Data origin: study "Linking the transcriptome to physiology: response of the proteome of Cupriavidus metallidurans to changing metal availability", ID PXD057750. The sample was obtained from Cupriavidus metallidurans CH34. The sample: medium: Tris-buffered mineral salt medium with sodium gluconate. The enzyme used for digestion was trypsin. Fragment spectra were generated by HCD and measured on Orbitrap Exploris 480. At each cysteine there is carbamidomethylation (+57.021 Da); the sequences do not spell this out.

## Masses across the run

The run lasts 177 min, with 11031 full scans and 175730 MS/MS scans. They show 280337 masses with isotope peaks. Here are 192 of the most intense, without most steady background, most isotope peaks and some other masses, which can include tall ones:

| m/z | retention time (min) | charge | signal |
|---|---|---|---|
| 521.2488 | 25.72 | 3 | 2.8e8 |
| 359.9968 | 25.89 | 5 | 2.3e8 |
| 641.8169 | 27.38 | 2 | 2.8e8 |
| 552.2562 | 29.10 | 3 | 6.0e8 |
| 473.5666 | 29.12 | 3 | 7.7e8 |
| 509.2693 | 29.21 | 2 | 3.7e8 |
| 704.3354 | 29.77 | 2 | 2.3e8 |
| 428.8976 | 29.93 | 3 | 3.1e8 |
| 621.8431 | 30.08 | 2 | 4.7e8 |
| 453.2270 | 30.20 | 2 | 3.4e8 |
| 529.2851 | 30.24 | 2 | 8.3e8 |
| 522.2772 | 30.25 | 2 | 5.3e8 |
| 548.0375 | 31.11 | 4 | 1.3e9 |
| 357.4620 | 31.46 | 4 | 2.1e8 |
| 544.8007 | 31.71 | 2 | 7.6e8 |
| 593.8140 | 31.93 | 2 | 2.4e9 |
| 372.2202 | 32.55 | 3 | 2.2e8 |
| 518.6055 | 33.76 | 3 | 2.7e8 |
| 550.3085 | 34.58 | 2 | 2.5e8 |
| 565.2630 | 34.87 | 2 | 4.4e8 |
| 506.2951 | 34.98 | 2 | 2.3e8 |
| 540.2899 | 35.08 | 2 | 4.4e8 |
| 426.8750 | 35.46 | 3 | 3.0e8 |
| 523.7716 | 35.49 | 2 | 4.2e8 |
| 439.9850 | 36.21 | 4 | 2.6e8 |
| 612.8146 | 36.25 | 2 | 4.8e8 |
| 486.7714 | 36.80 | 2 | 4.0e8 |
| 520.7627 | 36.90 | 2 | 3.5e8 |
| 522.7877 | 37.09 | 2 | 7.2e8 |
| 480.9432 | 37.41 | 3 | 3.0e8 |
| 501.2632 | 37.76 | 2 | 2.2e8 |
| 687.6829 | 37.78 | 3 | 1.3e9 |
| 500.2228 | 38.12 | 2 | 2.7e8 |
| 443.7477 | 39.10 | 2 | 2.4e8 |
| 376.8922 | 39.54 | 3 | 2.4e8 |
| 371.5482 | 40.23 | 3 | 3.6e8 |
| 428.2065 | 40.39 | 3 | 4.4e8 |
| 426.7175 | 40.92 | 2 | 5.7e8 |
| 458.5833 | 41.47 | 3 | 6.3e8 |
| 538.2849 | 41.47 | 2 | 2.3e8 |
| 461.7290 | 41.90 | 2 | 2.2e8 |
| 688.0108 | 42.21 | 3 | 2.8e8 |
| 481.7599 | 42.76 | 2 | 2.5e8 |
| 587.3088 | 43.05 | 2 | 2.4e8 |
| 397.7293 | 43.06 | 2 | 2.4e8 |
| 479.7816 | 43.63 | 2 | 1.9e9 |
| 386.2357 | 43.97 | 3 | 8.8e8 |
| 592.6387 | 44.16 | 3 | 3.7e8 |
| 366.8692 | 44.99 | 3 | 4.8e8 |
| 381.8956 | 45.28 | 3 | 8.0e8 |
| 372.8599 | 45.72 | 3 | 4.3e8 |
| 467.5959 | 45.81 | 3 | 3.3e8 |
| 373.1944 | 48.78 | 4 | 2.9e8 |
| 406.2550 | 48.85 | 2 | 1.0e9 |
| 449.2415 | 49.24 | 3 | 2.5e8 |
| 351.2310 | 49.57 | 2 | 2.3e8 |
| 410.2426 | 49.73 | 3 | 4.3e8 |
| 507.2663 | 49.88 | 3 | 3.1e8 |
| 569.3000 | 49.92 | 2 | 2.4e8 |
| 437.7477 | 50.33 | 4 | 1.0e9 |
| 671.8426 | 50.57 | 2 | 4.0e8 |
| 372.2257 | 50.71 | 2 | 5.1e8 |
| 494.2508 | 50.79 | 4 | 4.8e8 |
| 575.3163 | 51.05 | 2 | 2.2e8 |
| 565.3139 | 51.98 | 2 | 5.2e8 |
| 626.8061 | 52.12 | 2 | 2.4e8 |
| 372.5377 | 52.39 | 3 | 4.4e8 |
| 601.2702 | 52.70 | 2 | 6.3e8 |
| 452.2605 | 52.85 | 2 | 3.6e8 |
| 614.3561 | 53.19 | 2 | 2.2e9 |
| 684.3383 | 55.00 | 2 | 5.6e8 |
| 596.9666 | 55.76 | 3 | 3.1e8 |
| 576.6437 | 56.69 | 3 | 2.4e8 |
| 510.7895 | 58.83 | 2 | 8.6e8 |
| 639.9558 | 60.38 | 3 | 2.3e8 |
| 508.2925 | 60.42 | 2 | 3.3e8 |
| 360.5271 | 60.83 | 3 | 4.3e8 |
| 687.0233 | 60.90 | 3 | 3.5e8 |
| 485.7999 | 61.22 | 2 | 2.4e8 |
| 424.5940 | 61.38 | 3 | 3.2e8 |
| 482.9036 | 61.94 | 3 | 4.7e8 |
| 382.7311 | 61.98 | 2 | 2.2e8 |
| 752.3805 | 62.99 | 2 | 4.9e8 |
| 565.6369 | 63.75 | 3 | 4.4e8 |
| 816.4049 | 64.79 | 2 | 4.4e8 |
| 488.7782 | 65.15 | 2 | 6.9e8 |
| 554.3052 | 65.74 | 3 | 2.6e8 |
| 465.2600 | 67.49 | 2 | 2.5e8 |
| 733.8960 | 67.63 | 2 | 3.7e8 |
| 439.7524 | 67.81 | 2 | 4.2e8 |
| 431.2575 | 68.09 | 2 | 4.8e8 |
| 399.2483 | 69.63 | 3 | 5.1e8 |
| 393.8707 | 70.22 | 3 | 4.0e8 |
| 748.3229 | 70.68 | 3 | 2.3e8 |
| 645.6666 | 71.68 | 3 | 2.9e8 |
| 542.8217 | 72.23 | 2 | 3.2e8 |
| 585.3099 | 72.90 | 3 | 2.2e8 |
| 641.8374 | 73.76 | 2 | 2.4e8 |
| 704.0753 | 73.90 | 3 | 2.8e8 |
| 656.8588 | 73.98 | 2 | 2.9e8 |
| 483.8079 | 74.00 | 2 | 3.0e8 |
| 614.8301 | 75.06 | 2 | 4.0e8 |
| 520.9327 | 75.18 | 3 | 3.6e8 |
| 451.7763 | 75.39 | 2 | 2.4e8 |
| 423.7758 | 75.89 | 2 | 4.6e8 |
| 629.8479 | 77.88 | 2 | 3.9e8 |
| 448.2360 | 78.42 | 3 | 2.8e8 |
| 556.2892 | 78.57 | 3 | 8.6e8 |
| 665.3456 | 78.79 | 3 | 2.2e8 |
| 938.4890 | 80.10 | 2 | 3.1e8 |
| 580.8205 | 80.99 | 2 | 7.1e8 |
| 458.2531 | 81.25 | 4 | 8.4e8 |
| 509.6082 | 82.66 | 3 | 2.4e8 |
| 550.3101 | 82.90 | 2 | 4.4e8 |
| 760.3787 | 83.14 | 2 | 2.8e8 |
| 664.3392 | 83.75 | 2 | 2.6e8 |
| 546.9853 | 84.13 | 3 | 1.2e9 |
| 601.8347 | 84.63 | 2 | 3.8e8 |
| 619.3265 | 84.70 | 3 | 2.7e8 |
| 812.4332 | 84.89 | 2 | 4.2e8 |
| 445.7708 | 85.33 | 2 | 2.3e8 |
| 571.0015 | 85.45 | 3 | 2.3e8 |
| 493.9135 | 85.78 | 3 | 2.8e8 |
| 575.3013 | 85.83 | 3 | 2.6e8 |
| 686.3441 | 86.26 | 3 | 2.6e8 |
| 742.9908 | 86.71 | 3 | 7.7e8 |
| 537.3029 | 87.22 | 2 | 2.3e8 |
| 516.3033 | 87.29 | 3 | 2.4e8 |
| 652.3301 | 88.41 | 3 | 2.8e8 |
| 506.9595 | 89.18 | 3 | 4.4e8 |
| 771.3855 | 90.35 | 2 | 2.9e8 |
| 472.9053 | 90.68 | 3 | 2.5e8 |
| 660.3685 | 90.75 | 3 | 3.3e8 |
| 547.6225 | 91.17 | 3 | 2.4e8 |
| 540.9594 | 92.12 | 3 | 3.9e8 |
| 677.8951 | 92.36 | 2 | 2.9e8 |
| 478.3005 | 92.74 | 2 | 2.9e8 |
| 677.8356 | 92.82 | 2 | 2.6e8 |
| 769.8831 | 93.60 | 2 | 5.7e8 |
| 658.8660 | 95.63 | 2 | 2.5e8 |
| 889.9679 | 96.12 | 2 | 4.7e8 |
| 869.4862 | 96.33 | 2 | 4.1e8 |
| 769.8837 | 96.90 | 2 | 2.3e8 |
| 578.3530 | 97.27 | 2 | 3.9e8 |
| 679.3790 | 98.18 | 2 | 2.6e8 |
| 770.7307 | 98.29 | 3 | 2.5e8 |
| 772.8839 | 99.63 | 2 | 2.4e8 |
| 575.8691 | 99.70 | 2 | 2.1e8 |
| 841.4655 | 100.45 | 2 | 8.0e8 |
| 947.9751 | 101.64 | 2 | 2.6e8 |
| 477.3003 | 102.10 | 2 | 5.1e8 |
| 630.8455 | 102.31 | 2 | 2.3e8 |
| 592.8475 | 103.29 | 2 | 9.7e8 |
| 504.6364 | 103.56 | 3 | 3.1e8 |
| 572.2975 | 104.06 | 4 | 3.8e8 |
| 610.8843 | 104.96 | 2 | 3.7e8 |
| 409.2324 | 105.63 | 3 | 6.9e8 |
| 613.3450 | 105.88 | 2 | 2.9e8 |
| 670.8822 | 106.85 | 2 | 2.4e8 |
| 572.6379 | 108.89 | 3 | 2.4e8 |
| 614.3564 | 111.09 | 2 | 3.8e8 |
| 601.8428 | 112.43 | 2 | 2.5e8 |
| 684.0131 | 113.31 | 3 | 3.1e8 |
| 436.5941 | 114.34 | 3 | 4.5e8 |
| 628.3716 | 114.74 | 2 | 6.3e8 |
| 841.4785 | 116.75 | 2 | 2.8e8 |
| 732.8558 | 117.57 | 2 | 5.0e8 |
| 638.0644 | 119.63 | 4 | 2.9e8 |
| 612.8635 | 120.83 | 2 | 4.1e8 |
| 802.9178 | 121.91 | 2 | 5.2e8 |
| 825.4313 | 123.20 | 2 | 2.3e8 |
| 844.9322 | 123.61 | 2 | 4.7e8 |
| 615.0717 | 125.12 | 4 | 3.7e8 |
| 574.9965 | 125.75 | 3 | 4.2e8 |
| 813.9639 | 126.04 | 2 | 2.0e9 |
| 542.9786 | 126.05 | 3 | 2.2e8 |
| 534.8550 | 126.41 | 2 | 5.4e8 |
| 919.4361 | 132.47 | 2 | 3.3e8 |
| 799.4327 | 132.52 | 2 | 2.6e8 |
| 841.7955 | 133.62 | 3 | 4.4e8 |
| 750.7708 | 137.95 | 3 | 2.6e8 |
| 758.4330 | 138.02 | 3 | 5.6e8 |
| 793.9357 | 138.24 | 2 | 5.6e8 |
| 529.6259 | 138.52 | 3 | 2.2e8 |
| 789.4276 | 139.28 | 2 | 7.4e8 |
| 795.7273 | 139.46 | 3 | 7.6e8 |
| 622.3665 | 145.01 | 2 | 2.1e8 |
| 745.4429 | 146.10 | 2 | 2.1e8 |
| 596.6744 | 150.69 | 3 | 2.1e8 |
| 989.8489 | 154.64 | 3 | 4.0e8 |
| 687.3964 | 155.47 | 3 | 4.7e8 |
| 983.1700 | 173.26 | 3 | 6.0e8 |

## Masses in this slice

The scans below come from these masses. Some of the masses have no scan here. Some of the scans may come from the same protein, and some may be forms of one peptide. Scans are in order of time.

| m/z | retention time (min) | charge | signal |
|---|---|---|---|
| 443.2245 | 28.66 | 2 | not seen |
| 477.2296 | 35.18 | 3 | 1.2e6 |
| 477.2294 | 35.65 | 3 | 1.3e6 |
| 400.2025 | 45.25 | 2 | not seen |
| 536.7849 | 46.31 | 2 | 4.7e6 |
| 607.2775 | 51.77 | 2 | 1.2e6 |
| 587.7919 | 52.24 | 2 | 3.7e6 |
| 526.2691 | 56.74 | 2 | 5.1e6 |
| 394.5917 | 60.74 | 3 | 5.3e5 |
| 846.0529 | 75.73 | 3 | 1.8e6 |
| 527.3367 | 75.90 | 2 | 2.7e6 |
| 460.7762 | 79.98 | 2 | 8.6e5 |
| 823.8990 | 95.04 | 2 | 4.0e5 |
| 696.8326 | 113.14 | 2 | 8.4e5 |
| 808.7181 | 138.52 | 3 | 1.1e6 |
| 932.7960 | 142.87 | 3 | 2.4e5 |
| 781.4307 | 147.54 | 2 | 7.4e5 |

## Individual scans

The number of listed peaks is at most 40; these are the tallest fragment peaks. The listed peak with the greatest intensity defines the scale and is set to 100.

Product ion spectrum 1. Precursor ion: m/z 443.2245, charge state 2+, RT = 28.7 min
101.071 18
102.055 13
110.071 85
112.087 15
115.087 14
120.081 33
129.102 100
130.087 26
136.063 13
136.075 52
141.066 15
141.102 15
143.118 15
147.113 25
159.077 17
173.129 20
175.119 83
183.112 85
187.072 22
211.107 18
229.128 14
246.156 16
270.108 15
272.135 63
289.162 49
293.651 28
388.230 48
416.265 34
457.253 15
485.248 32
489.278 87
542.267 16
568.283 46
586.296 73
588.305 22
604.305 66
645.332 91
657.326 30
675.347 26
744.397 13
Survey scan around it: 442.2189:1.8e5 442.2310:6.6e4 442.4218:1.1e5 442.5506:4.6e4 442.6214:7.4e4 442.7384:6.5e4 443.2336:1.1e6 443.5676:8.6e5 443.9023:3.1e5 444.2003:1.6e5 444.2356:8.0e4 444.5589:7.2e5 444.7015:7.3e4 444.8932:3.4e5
Peaks accounted for: y1 +R = 175.119, y2 +N = 289.162, y3 +V = 388.230, y4 +T = 489.278, y5 +D = 604.305, y6 +A = 675.347, b2 +(pyro)-QV = 211.107, y2-NH3 = 272.135, y5-H2O = 586.296, y5-H2O(2+) = 293.651, y6-H2O = 657.326, a2 = 183.112, int. AD-CO = 159.077, int. AD = 187.072, imm. Q = 101.071, imm. R-NH3 = 112.087
Best candidate: (pyro)-QVADTVNR, 0.99
From: RNA polymerase sigma factor (rpoE, Q1LKM4)

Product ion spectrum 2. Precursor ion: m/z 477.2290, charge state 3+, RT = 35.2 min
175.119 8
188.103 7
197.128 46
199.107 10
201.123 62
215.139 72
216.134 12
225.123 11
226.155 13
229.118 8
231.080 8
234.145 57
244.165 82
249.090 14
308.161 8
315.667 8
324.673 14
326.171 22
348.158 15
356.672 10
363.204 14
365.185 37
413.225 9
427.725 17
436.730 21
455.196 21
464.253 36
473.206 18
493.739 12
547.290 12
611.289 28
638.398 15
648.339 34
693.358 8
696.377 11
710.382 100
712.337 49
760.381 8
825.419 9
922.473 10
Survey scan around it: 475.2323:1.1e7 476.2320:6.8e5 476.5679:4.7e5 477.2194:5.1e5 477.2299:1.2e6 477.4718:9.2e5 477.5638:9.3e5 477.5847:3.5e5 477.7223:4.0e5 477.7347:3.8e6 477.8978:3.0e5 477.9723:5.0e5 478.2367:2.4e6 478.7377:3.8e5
Peaks accounted for: y1 +R = 175.119, y3 +HT = 413.225, y6 +SM(ox)L = 760.381, y8(2+) +PE = 493.739, b2 +DI = 229.118, y6-CH4SO = 696.377, y7-CH4SO = 825.419, y8-CH4SO = 922.473, a2 = 201.123
Best candidate: DINTPESM(ox)LHTR, 0.90
From: RNA polymerase sigma factor (rpoE, Q1LKM4)

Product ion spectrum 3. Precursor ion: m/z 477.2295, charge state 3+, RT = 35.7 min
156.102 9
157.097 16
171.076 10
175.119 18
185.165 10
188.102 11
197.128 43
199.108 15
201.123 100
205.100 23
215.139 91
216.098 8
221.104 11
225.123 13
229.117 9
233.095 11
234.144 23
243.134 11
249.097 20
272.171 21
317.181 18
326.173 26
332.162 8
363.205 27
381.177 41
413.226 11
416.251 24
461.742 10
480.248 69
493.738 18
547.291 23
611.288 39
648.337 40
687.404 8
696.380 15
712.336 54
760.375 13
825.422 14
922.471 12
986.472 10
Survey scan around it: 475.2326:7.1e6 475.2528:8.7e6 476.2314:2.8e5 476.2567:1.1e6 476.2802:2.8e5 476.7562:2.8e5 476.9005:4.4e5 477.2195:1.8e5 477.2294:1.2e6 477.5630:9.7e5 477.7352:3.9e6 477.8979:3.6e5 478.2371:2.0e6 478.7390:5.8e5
The same precursor as scan 2 and at about the same time. Shared peaks include scan 2's b2, y1, y3, y6 and y8(2+).
Peaks accounted for: y1 +R = 175.119, y3 +HT = 413.226, y6 +SM(ox)L = 760.375, y8 +PE = 986.472, y8(2+) = 493.738, b2 +DI = 229.117, y6-CH4SO = 696.380, y8-CH4SO = 922.471, y8-CH4SO(2+) = 461.742, a2 = 201.123
Best candidate: DINTPESM(ox)LHTR, 0.90
From: RNA polymerase sigma factor (rpoE, Q1LKM4)
Another precursor seems to contribute: ELTMVM(ox)SK (2+, m/z 477.74): y2 = 234.144, b2 = 243.134, y3 = 381.177, y4 = 480.248, y5 = 611.288, y6 = 712.336, y7 = 825.422

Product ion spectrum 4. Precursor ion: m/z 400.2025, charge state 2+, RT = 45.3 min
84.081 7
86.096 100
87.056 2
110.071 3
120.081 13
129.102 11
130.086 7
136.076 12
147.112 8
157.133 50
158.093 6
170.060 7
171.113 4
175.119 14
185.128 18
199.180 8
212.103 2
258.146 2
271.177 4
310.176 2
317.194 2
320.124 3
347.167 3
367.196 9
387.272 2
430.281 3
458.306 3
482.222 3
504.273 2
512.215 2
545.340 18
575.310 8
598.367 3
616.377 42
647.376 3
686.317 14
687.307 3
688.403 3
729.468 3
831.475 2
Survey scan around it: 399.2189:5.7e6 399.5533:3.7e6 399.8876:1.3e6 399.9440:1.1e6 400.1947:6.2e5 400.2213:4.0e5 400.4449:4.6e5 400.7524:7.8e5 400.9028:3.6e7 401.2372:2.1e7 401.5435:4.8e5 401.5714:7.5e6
Peaks accounted for: y1 +K = 147.112, y2 +Y = 310.176, y3 +G = 367.196, y4 +D = 482.222, y6 +GF = 686.317, b2 +LG = 171.113, y1-H2O = 129.102, y1-NH3 = 130.086, int. GFD = 320.124, imm. K-NH3 = 84.081, imm. L/I = 86.096, imm. F = 120.081, imm. Y = 136.076
Best candidate: LGFDGYK, 0.99
From: Glutamate decarboxylase (gadB, Q1LMI1)

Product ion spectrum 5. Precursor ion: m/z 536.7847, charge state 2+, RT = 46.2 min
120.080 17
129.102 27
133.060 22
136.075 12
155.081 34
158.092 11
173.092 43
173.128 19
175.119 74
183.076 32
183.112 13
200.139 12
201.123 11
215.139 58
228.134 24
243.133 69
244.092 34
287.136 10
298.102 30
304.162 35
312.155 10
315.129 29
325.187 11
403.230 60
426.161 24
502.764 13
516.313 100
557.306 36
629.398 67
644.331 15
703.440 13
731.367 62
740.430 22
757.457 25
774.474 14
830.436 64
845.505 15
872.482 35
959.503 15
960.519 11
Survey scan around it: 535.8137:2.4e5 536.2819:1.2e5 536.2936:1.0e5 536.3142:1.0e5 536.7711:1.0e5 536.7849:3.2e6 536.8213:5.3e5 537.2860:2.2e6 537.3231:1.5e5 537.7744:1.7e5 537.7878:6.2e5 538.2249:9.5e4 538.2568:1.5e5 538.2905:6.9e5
Peaks accounted for: y1 +R = 175.119, y2 +E = 304.162, y3 +V = 403.230, y4 +L = 516.313, y5 +L = 629.398, y6 +Q = 757.457, y7 +D = 872.482, y1-NH3 = 158.092, y2-NH3 = 287.136, y6-NH3 = 740.430, b2-H2O = 183.076, b3-H2O = 298.102, b4-H2O = 426.161, a2 = 173.092, int. DQ = 244.092, int. ADQ = 315.129
Best candidate: EADQLLVER, 0.99
From: RNA polymerase sigma factor (rpoE, Q1LKM4)

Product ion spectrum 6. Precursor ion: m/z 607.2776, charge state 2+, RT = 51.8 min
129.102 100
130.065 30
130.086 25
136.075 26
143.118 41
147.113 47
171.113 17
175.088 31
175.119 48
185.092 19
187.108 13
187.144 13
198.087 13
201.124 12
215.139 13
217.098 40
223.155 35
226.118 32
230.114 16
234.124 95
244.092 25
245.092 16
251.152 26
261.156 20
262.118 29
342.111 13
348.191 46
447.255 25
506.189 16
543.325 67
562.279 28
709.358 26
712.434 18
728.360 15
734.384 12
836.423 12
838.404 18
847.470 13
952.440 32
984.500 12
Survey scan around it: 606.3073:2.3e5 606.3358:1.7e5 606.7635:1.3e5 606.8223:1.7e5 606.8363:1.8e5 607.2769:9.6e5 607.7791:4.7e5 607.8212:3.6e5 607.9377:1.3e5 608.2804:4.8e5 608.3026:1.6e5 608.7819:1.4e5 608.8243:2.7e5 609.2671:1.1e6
Peaks accounted for: y1 +K = 147.113, y2 +N = 261.156, y3 +S = 348.191, y4 +V = 447.255, y5 +D = 562.279, y6 +F = 709.358, y7 +E = 838.404, y8 +N = 952.440, b2 +NF = 262.118, y1-H2O = 129.102, y1-NH3 = 130.086, b2-NH3 = 245.092, a2 = 234.124, int. NEFD = 506.189
Best candidate: NFNEFDVSNK, 0.99
From: Glutamate decarboxylase (gadB, Q1LMI1)

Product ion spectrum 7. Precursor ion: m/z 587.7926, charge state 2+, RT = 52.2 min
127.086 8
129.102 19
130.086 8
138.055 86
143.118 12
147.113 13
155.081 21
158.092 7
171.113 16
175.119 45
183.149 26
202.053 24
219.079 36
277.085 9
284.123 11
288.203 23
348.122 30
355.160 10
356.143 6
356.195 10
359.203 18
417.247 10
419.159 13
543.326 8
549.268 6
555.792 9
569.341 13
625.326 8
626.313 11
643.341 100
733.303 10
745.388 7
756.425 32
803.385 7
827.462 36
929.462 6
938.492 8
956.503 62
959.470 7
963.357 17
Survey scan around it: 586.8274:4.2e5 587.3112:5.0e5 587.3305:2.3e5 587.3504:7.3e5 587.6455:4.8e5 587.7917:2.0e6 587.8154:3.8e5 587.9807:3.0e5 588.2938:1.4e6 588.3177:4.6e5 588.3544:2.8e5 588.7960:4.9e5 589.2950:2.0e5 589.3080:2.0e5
Peaks accounted for: y1 +R = 175.119, y2 +L = 288.203, y3 +E = 417.247, y5 +PE = 643.341, y6 +L = 756.425, y7 +A = 827.462, y8 +E = 956.503, b2 +AM(ox) = 219.079, b3 +E = 348.122, b4 +A = 419.159, y1-NH3 = 158.092, y5-H2O = 625.326, y5-NH3 = 626.313, y8-H2O = 938.492, b2-CH4SO = 155.081, b3-CH4SO = 284.123, b4-CH4SO = 355.160, prec-CH4SO(2+) = 555.792, int. M(ox)E = 277.085, int. PEE = 356.143
Best candidate: AM(ox)EALPEELR, 0.99
From: RNA polymerase sigma factor (rpoE, Q1LKM4)

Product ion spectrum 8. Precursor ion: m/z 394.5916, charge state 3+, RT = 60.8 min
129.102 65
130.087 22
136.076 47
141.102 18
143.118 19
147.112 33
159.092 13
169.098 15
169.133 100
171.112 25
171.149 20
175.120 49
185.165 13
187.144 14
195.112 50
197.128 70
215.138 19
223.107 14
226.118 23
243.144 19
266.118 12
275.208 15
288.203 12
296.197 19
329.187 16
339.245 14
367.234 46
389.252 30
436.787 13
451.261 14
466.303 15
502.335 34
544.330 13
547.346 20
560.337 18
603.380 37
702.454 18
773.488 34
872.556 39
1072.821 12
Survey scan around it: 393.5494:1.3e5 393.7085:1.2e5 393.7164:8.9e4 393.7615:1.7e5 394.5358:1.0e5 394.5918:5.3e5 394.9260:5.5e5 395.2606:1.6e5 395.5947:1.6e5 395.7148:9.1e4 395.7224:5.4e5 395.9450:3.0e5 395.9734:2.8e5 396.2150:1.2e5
Peaks accounted for: y1 +K = 147.112, y2 +K = 275.208, y3 +N = 389.252, y4 +L = 502.335, y5 +T = 603.380, y6 +V = 702.454, y7 +A = 773.488, y8 +V = 872.556, y8(2+) = 436.787, y1-H2O = 129.102, y1-NH3 = 130.087, int. PVV = 296.197, int. PVVA = 367.234, int. PVVAV = 466.303
Best candidate: IPVVAVTLNKK, 0.99
From: Glutamate decarboxylase (gadB, Q1LMI1)

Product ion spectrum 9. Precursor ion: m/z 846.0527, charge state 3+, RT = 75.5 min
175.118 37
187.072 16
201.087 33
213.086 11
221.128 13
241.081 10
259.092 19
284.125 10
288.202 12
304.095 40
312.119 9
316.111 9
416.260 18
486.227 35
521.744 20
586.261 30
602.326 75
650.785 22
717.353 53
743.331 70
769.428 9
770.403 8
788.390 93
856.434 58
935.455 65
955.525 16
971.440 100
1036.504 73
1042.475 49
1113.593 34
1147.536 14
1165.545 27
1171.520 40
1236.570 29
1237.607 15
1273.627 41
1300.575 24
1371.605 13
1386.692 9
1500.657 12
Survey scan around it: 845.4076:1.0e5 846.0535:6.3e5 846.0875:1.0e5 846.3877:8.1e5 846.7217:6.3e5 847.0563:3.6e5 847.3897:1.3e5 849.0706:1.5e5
Peaks accounted for: y1 +R = 175.118, y2 +L = 288.202, y3 +Q = 416.260, y5 +GE = 602.326, y6 +D = 717.353, y7 +A = 788.390, y8 +F = 935.455, y9 +T = 1036.504, y10 +E = 1165.545, y11 +A = 1236.570, b7 = 743.331, b9 +ID = 971.440, b9(2+) = 486.227, b10 +A = 1042.475, b10(2+) = 521.744, b11 +E = 1171.520, b11(2+) = 586.261, b12 +E = 1300.575, b12(2+) = 650.785, b13 +A = 1371.605, b14 +E = 1500.657, y10-H2O = 1147.536, int. DA = 187.072, int. EA = 201.087, int. EE-H2O = 241.081, int. EE = 259.092, int. DAE = 316.111
Best candidate: RPEASSDIDAEEAETFADGEQLR, 0.99
From: RNA polymerase sigma factor (rpoE, Q1LKM4)

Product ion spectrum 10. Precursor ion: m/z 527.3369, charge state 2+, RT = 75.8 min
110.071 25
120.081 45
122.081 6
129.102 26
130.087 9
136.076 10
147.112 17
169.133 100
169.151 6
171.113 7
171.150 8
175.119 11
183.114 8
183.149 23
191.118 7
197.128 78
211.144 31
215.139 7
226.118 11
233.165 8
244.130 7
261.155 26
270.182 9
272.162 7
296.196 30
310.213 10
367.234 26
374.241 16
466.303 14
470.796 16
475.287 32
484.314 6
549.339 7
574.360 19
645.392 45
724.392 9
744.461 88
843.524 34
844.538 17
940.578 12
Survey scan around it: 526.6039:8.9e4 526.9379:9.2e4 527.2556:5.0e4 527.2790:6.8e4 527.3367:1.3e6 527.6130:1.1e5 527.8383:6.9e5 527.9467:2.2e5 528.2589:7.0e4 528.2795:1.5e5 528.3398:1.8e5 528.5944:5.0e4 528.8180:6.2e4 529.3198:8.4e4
Against scan 8, this peptide measures about 128.09 Da lighter. Recurring here: scan 8's y1. Shifted by that mass: that scan's y3 to 261.155 (y2 here), y4 to 374.241 (y3 here), y5 to 475.287 (y4 here), y6 to 574.360 (y5 here), y7 to 645.392 (y6 here).
Peaks accounted for: y1 +K = 147.112, y2 +N = 261.155, y3 +L = 374.241, y4 +T = 475.287, y5 +V = 574.360, y6 +A = 645.392, y7 +V = 744.461, y8 +V = 843.524, y9 +P = 940.578, y9(2+) = 470.796, b2 +IP = 211.144, b3 +V = 310.213, y1-H2O = 129.102, y1-NH3 = 130.087, y2-NH3 = 244.130, a2 = 183.149, int. PV-CO = 169.133, int. VA = 171.113, int. PV = 197.128, int. TL = 215.139, int. VVA = 270.182, int. AVT = 272.162, int. PVV = 296.196, int. PVVA = 367.234, int. PVVAV = 466.303
Best candidate: IPVVAVTLNK, 0.99
From: Glutamate decarboxylase (gadB, Q1LMI1)

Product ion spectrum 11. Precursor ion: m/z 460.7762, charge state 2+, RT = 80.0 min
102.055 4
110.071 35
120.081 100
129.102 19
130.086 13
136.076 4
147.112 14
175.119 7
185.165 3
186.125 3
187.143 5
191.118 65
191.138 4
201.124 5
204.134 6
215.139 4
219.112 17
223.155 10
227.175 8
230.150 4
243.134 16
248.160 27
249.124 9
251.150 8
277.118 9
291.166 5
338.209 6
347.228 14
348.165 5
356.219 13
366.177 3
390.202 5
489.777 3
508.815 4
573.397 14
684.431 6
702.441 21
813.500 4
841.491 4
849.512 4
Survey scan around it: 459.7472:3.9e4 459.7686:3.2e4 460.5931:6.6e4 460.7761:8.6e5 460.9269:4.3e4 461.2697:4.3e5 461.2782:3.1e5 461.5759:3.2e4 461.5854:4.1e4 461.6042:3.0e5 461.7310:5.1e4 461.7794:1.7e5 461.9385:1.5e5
Peaks accounted for: y1 +K = 147.112, y2 +T = 248.160, y3 +V = 347.228, y5 +LL = 573.397, y6 +E = 702.441, y7 +F = 849.512, b2 +AF = 219.112, y1-H2O = 129.102, y1-NH3 = 130.086, y2-H2O = 230.150, y6-H2O = 684.431, a2 = 191.118, int. VT = 201.124, int. EL-CO = 215.139, int. LL = 227.175, int. EL = 243.134, int. FE-CO = 249.124, int. FE = 277.118, int. ELL-H2O = 338.209, int. ELL = 356.219, int. FEL = 390.202, imm. E = 102.055, imm. F = 120.081
Best candidate: AFELLVTK, 0.99
From: RNA polymerase sigma factor (rpoE, Q1LKM4)

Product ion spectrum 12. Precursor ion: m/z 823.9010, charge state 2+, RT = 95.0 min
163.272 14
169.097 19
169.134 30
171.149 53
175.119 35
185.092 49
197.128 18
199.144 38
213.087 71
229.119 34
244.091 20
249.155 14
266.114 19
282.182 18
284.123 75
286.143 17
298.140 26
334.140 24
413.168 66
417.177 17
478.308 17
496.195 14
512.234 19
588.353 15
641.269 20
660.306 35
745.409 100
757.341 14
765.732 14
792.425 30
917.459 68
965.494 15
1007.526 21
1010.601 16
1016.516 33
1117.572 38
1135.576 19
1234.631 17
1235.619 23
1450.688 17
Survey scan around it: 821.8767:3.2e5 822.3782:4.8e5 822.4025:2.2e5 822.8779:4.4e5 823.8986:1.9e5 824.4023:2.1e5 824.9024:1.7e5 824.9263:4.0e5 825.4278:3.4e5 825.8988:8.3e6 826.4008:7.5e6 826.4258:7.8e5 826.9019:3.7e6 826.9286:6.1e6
Peaks accounted for: y4 = 478.308, y7 +AQD = 792.425, y10 +EDV = 1135.576, y11 +V = 1234.631, b2 +DP = 213.087, b3 +A = 284.123, b4 +E = 413.168, b5 +V = 512.234, b6 +E = 641.269, b3-H2O = 266.114, a2 = 185.092, int. PAE = 298.140, int. DAF = 334.140
Best candidate: DPAEVEDVAQDAFIK, 0.99
From: RNA polymerase sigma factor (rpoE, Q1LKM4)

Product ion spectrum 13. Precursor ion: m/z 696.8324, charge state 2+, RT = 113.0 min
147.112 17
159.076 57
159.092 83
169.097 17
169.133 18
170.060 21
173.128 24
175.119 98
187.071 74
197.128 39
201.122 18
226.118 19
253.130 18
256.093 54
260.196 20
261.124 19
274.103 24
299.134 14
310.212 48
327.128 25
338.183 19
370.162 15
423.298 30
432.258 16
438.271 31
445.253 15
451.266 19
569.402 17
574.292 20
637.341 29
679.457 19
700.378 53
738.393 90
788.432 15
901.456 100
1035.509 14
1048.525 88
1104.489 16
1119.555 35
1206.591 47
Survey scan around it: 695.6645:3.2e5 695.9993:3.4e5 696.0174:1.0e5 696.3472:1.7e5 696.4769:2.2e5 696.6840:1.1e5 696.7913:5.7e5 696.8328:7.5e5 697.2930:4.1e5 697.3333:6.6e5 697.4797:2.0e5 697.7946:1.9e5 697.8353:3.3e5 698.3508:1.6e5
Peaks accounted for: y1 +R = 175.119, y2 +Y = 338.183, y3 +L = 451.266, y4 +W = 637.341, y5 +T = 738.393, y6 +Y = 901.456, y7 +F = 1048.525, y8 +A = 1119.555, y9 +S = 1206.591, b2 +GE = 187.071, b3 +S = 274.103, b3-H2O = 256.093, b4-H2O = 327.128, a2 = 159.076, imm. W = 159.092
Best candidate: GESAFYTWLYR, 0.99
From: RNA polymerase sigma factor (rpoE, Q1LKM4)

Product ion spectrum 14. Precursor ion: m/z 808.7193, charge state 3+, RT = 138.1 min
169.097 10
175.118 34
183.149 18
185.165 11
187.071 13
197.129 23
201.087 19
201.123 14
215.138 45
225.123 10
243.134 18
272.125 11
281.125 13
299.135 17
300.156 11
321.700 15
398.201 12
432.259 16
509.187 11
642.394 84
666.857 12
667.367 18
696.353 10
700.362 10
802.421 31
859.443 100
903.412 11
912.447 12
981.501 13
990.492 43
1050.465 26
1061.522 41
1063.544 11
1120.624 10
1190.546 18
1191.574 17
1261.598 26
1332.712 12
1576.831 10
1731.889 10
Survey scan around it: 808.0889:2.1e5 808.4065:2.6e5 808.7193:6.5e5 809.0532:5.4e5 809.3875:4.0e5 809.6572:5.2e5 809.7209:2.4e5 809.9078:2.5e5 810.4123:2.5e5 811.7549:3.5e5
Peaks accounted for: y1 +R = 175.118, y4 +GTV = 432.259, y6 +PI = 642.394, y6(2+) = 321.700, y7 +C = 802.421, y8 +G = 859.443, y9 +M = 990.492, y10 +A = 1061.522, y11 +E = 1190.546, y12 +A = 1261.598, b2 +EI = 243.134, b9 = 1050.465, b2-H2O = 225.123, b8-H2O = 903.412, a2 = 215.138, int. EG = 187.071, int. AE = 201.087, int. LS = 201.123, int. AEA = 272.125, int. IEG = 300.156, int. SYEE = 509.187
Best candidate: EIEGLSYEEIAEAMGCPIGTVR, 0.99
From: RNA polymerase sigma factor (rpoE, Q1LKM4)

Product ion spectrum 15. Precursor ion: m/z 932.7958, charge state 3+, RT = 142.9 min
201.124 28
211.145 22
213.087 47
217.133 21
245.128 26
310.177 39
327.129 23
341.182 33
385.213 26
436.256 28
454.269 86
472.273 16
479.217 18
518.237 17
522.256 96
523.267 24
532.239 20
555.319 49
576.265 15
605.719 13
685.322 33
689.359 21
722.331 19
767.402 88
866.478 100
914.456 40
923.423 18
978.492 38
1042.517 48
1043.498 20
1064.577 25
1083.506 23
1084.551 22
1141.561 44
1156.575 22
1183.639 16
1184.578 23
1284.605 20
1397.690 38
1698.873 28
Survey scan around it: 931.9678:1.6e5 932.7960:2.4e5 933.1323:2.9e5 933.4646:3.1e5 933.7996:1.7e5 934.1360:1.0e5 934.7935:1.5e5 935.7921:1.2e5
Peaks accounted for: y2 +YK = 310.177, y4 +PD = 522.256, y5 +Y = 685.322, y8 +PFL = 1042.517, y9 +N = 1156.575, b5 = 472.273, b4-H2O = 341.182, b5-H2O = 454.269
Best candidate: TGISIPMHIDGASGGFVNPFLYPDYK, 0.60
From: Glutamate decarboxylase (gadB, Q1LMI1), if the peptide is right

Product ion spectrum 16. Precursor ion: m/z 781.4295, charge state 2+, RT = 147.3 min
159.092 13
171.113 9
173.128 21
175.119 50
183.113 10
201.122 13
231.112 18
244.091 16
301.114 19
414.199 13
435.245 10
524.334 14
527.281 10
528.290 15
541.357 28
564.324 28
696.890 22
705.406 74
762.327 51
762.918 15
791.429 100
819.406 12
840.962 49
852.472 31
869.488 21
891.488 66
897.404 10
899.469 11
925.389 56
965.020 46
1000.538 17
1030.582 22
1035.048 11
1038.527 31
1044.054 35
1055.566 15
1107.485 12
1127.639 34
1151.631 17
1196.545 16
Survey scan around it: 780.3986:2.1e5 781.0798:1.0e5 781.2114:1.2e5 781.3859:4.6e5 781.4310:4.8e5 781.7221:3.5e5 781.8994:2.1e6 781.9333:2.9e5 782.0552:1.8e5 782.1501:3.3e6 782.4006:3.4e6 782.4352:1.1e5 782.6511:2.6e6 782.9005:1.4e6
Peaks accounted for: y1 +R = 175.119, y9 = 1030.582, y10 +P = 1127.639, y10(2+) = 564.324, imm. W = 159.092
Best candidate: YGLTPPGLGWVVFR, 0.55
From: Glutamate decarboxylase (gadB, Q1LMI1), if the peptide is right
Another precursor seems to contribute: KMQMGGEYLSAFTVGDQLLWGAAEPLRR (4+, m/z 781.90): y4 = 541.357, b7 = 762.327, b8 = 925.389, b11 = 1196.545

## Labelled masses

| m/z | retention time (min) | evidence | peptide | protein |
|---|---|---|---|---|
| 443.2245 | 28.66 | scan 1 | (pyro)-QVADTVNR | rpoE |
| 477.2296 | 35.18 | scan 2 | DINTPESM(ox)LHTR | rpoE |
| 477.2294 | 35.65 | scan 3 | DINTPESM(ox)LHTR | rpoE |
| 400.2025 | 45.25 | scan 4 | LGFDGYK | gadB |
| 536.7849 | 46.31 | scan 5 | EADQLLVER | rpoE |
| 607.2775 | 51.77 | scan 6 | NFNEFDVSNK | gadB |
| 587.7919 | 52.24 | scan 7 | AM(ox)EALPEELR | rpoE |
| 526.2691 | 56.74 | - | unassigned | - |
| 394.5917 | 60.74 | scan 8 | IPVVAVTLNKK | gadB |
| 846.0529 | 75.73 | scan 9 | RPEASSDIDAEEAETFADGEQLR | rpoE |
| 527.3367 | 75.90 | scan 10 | IPVVAVTLNK | gadB |
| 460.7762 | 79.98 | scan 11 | AFELLVTK | rpoE |
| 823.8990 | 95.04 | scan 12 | DPAEVEDVAQDAFIK | rpoE |
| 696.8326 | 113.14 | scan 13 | GESAFYTWLYR | rpoE |
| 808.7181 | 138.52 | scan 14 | EIEGLSYEEIAEAMGCPIGTVR | rpoE |
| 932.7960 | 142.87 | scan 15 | TGISIPMHIDGASGGFVNPFLYPDYK (uncertain) | gadB, if the peptide is right |
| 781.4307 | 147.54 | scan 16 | YGLTPPGLGWVVFR (uncertain) | gadB, if the peptide is right |

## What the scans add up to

- Scans 1, 2, 3, 5, 7, 9, 11, 12, 13 and 14: 9 peptides of RNA polymerase sigma factor (rpoE, Q1LKM4). These scans cover residues 5-13, 21-28, 43-57, 67-77, 93-145 and 152-173 of its 199 residues.
- Scans 4, 6, 8 and 10: 4 peptides of Glutamate decarboxylase (gadB, Q1LMI1). These scans cover residues 325-331, 363-373 and 376-385 of its 460 residues. Scans 15 and 16 may belong here too.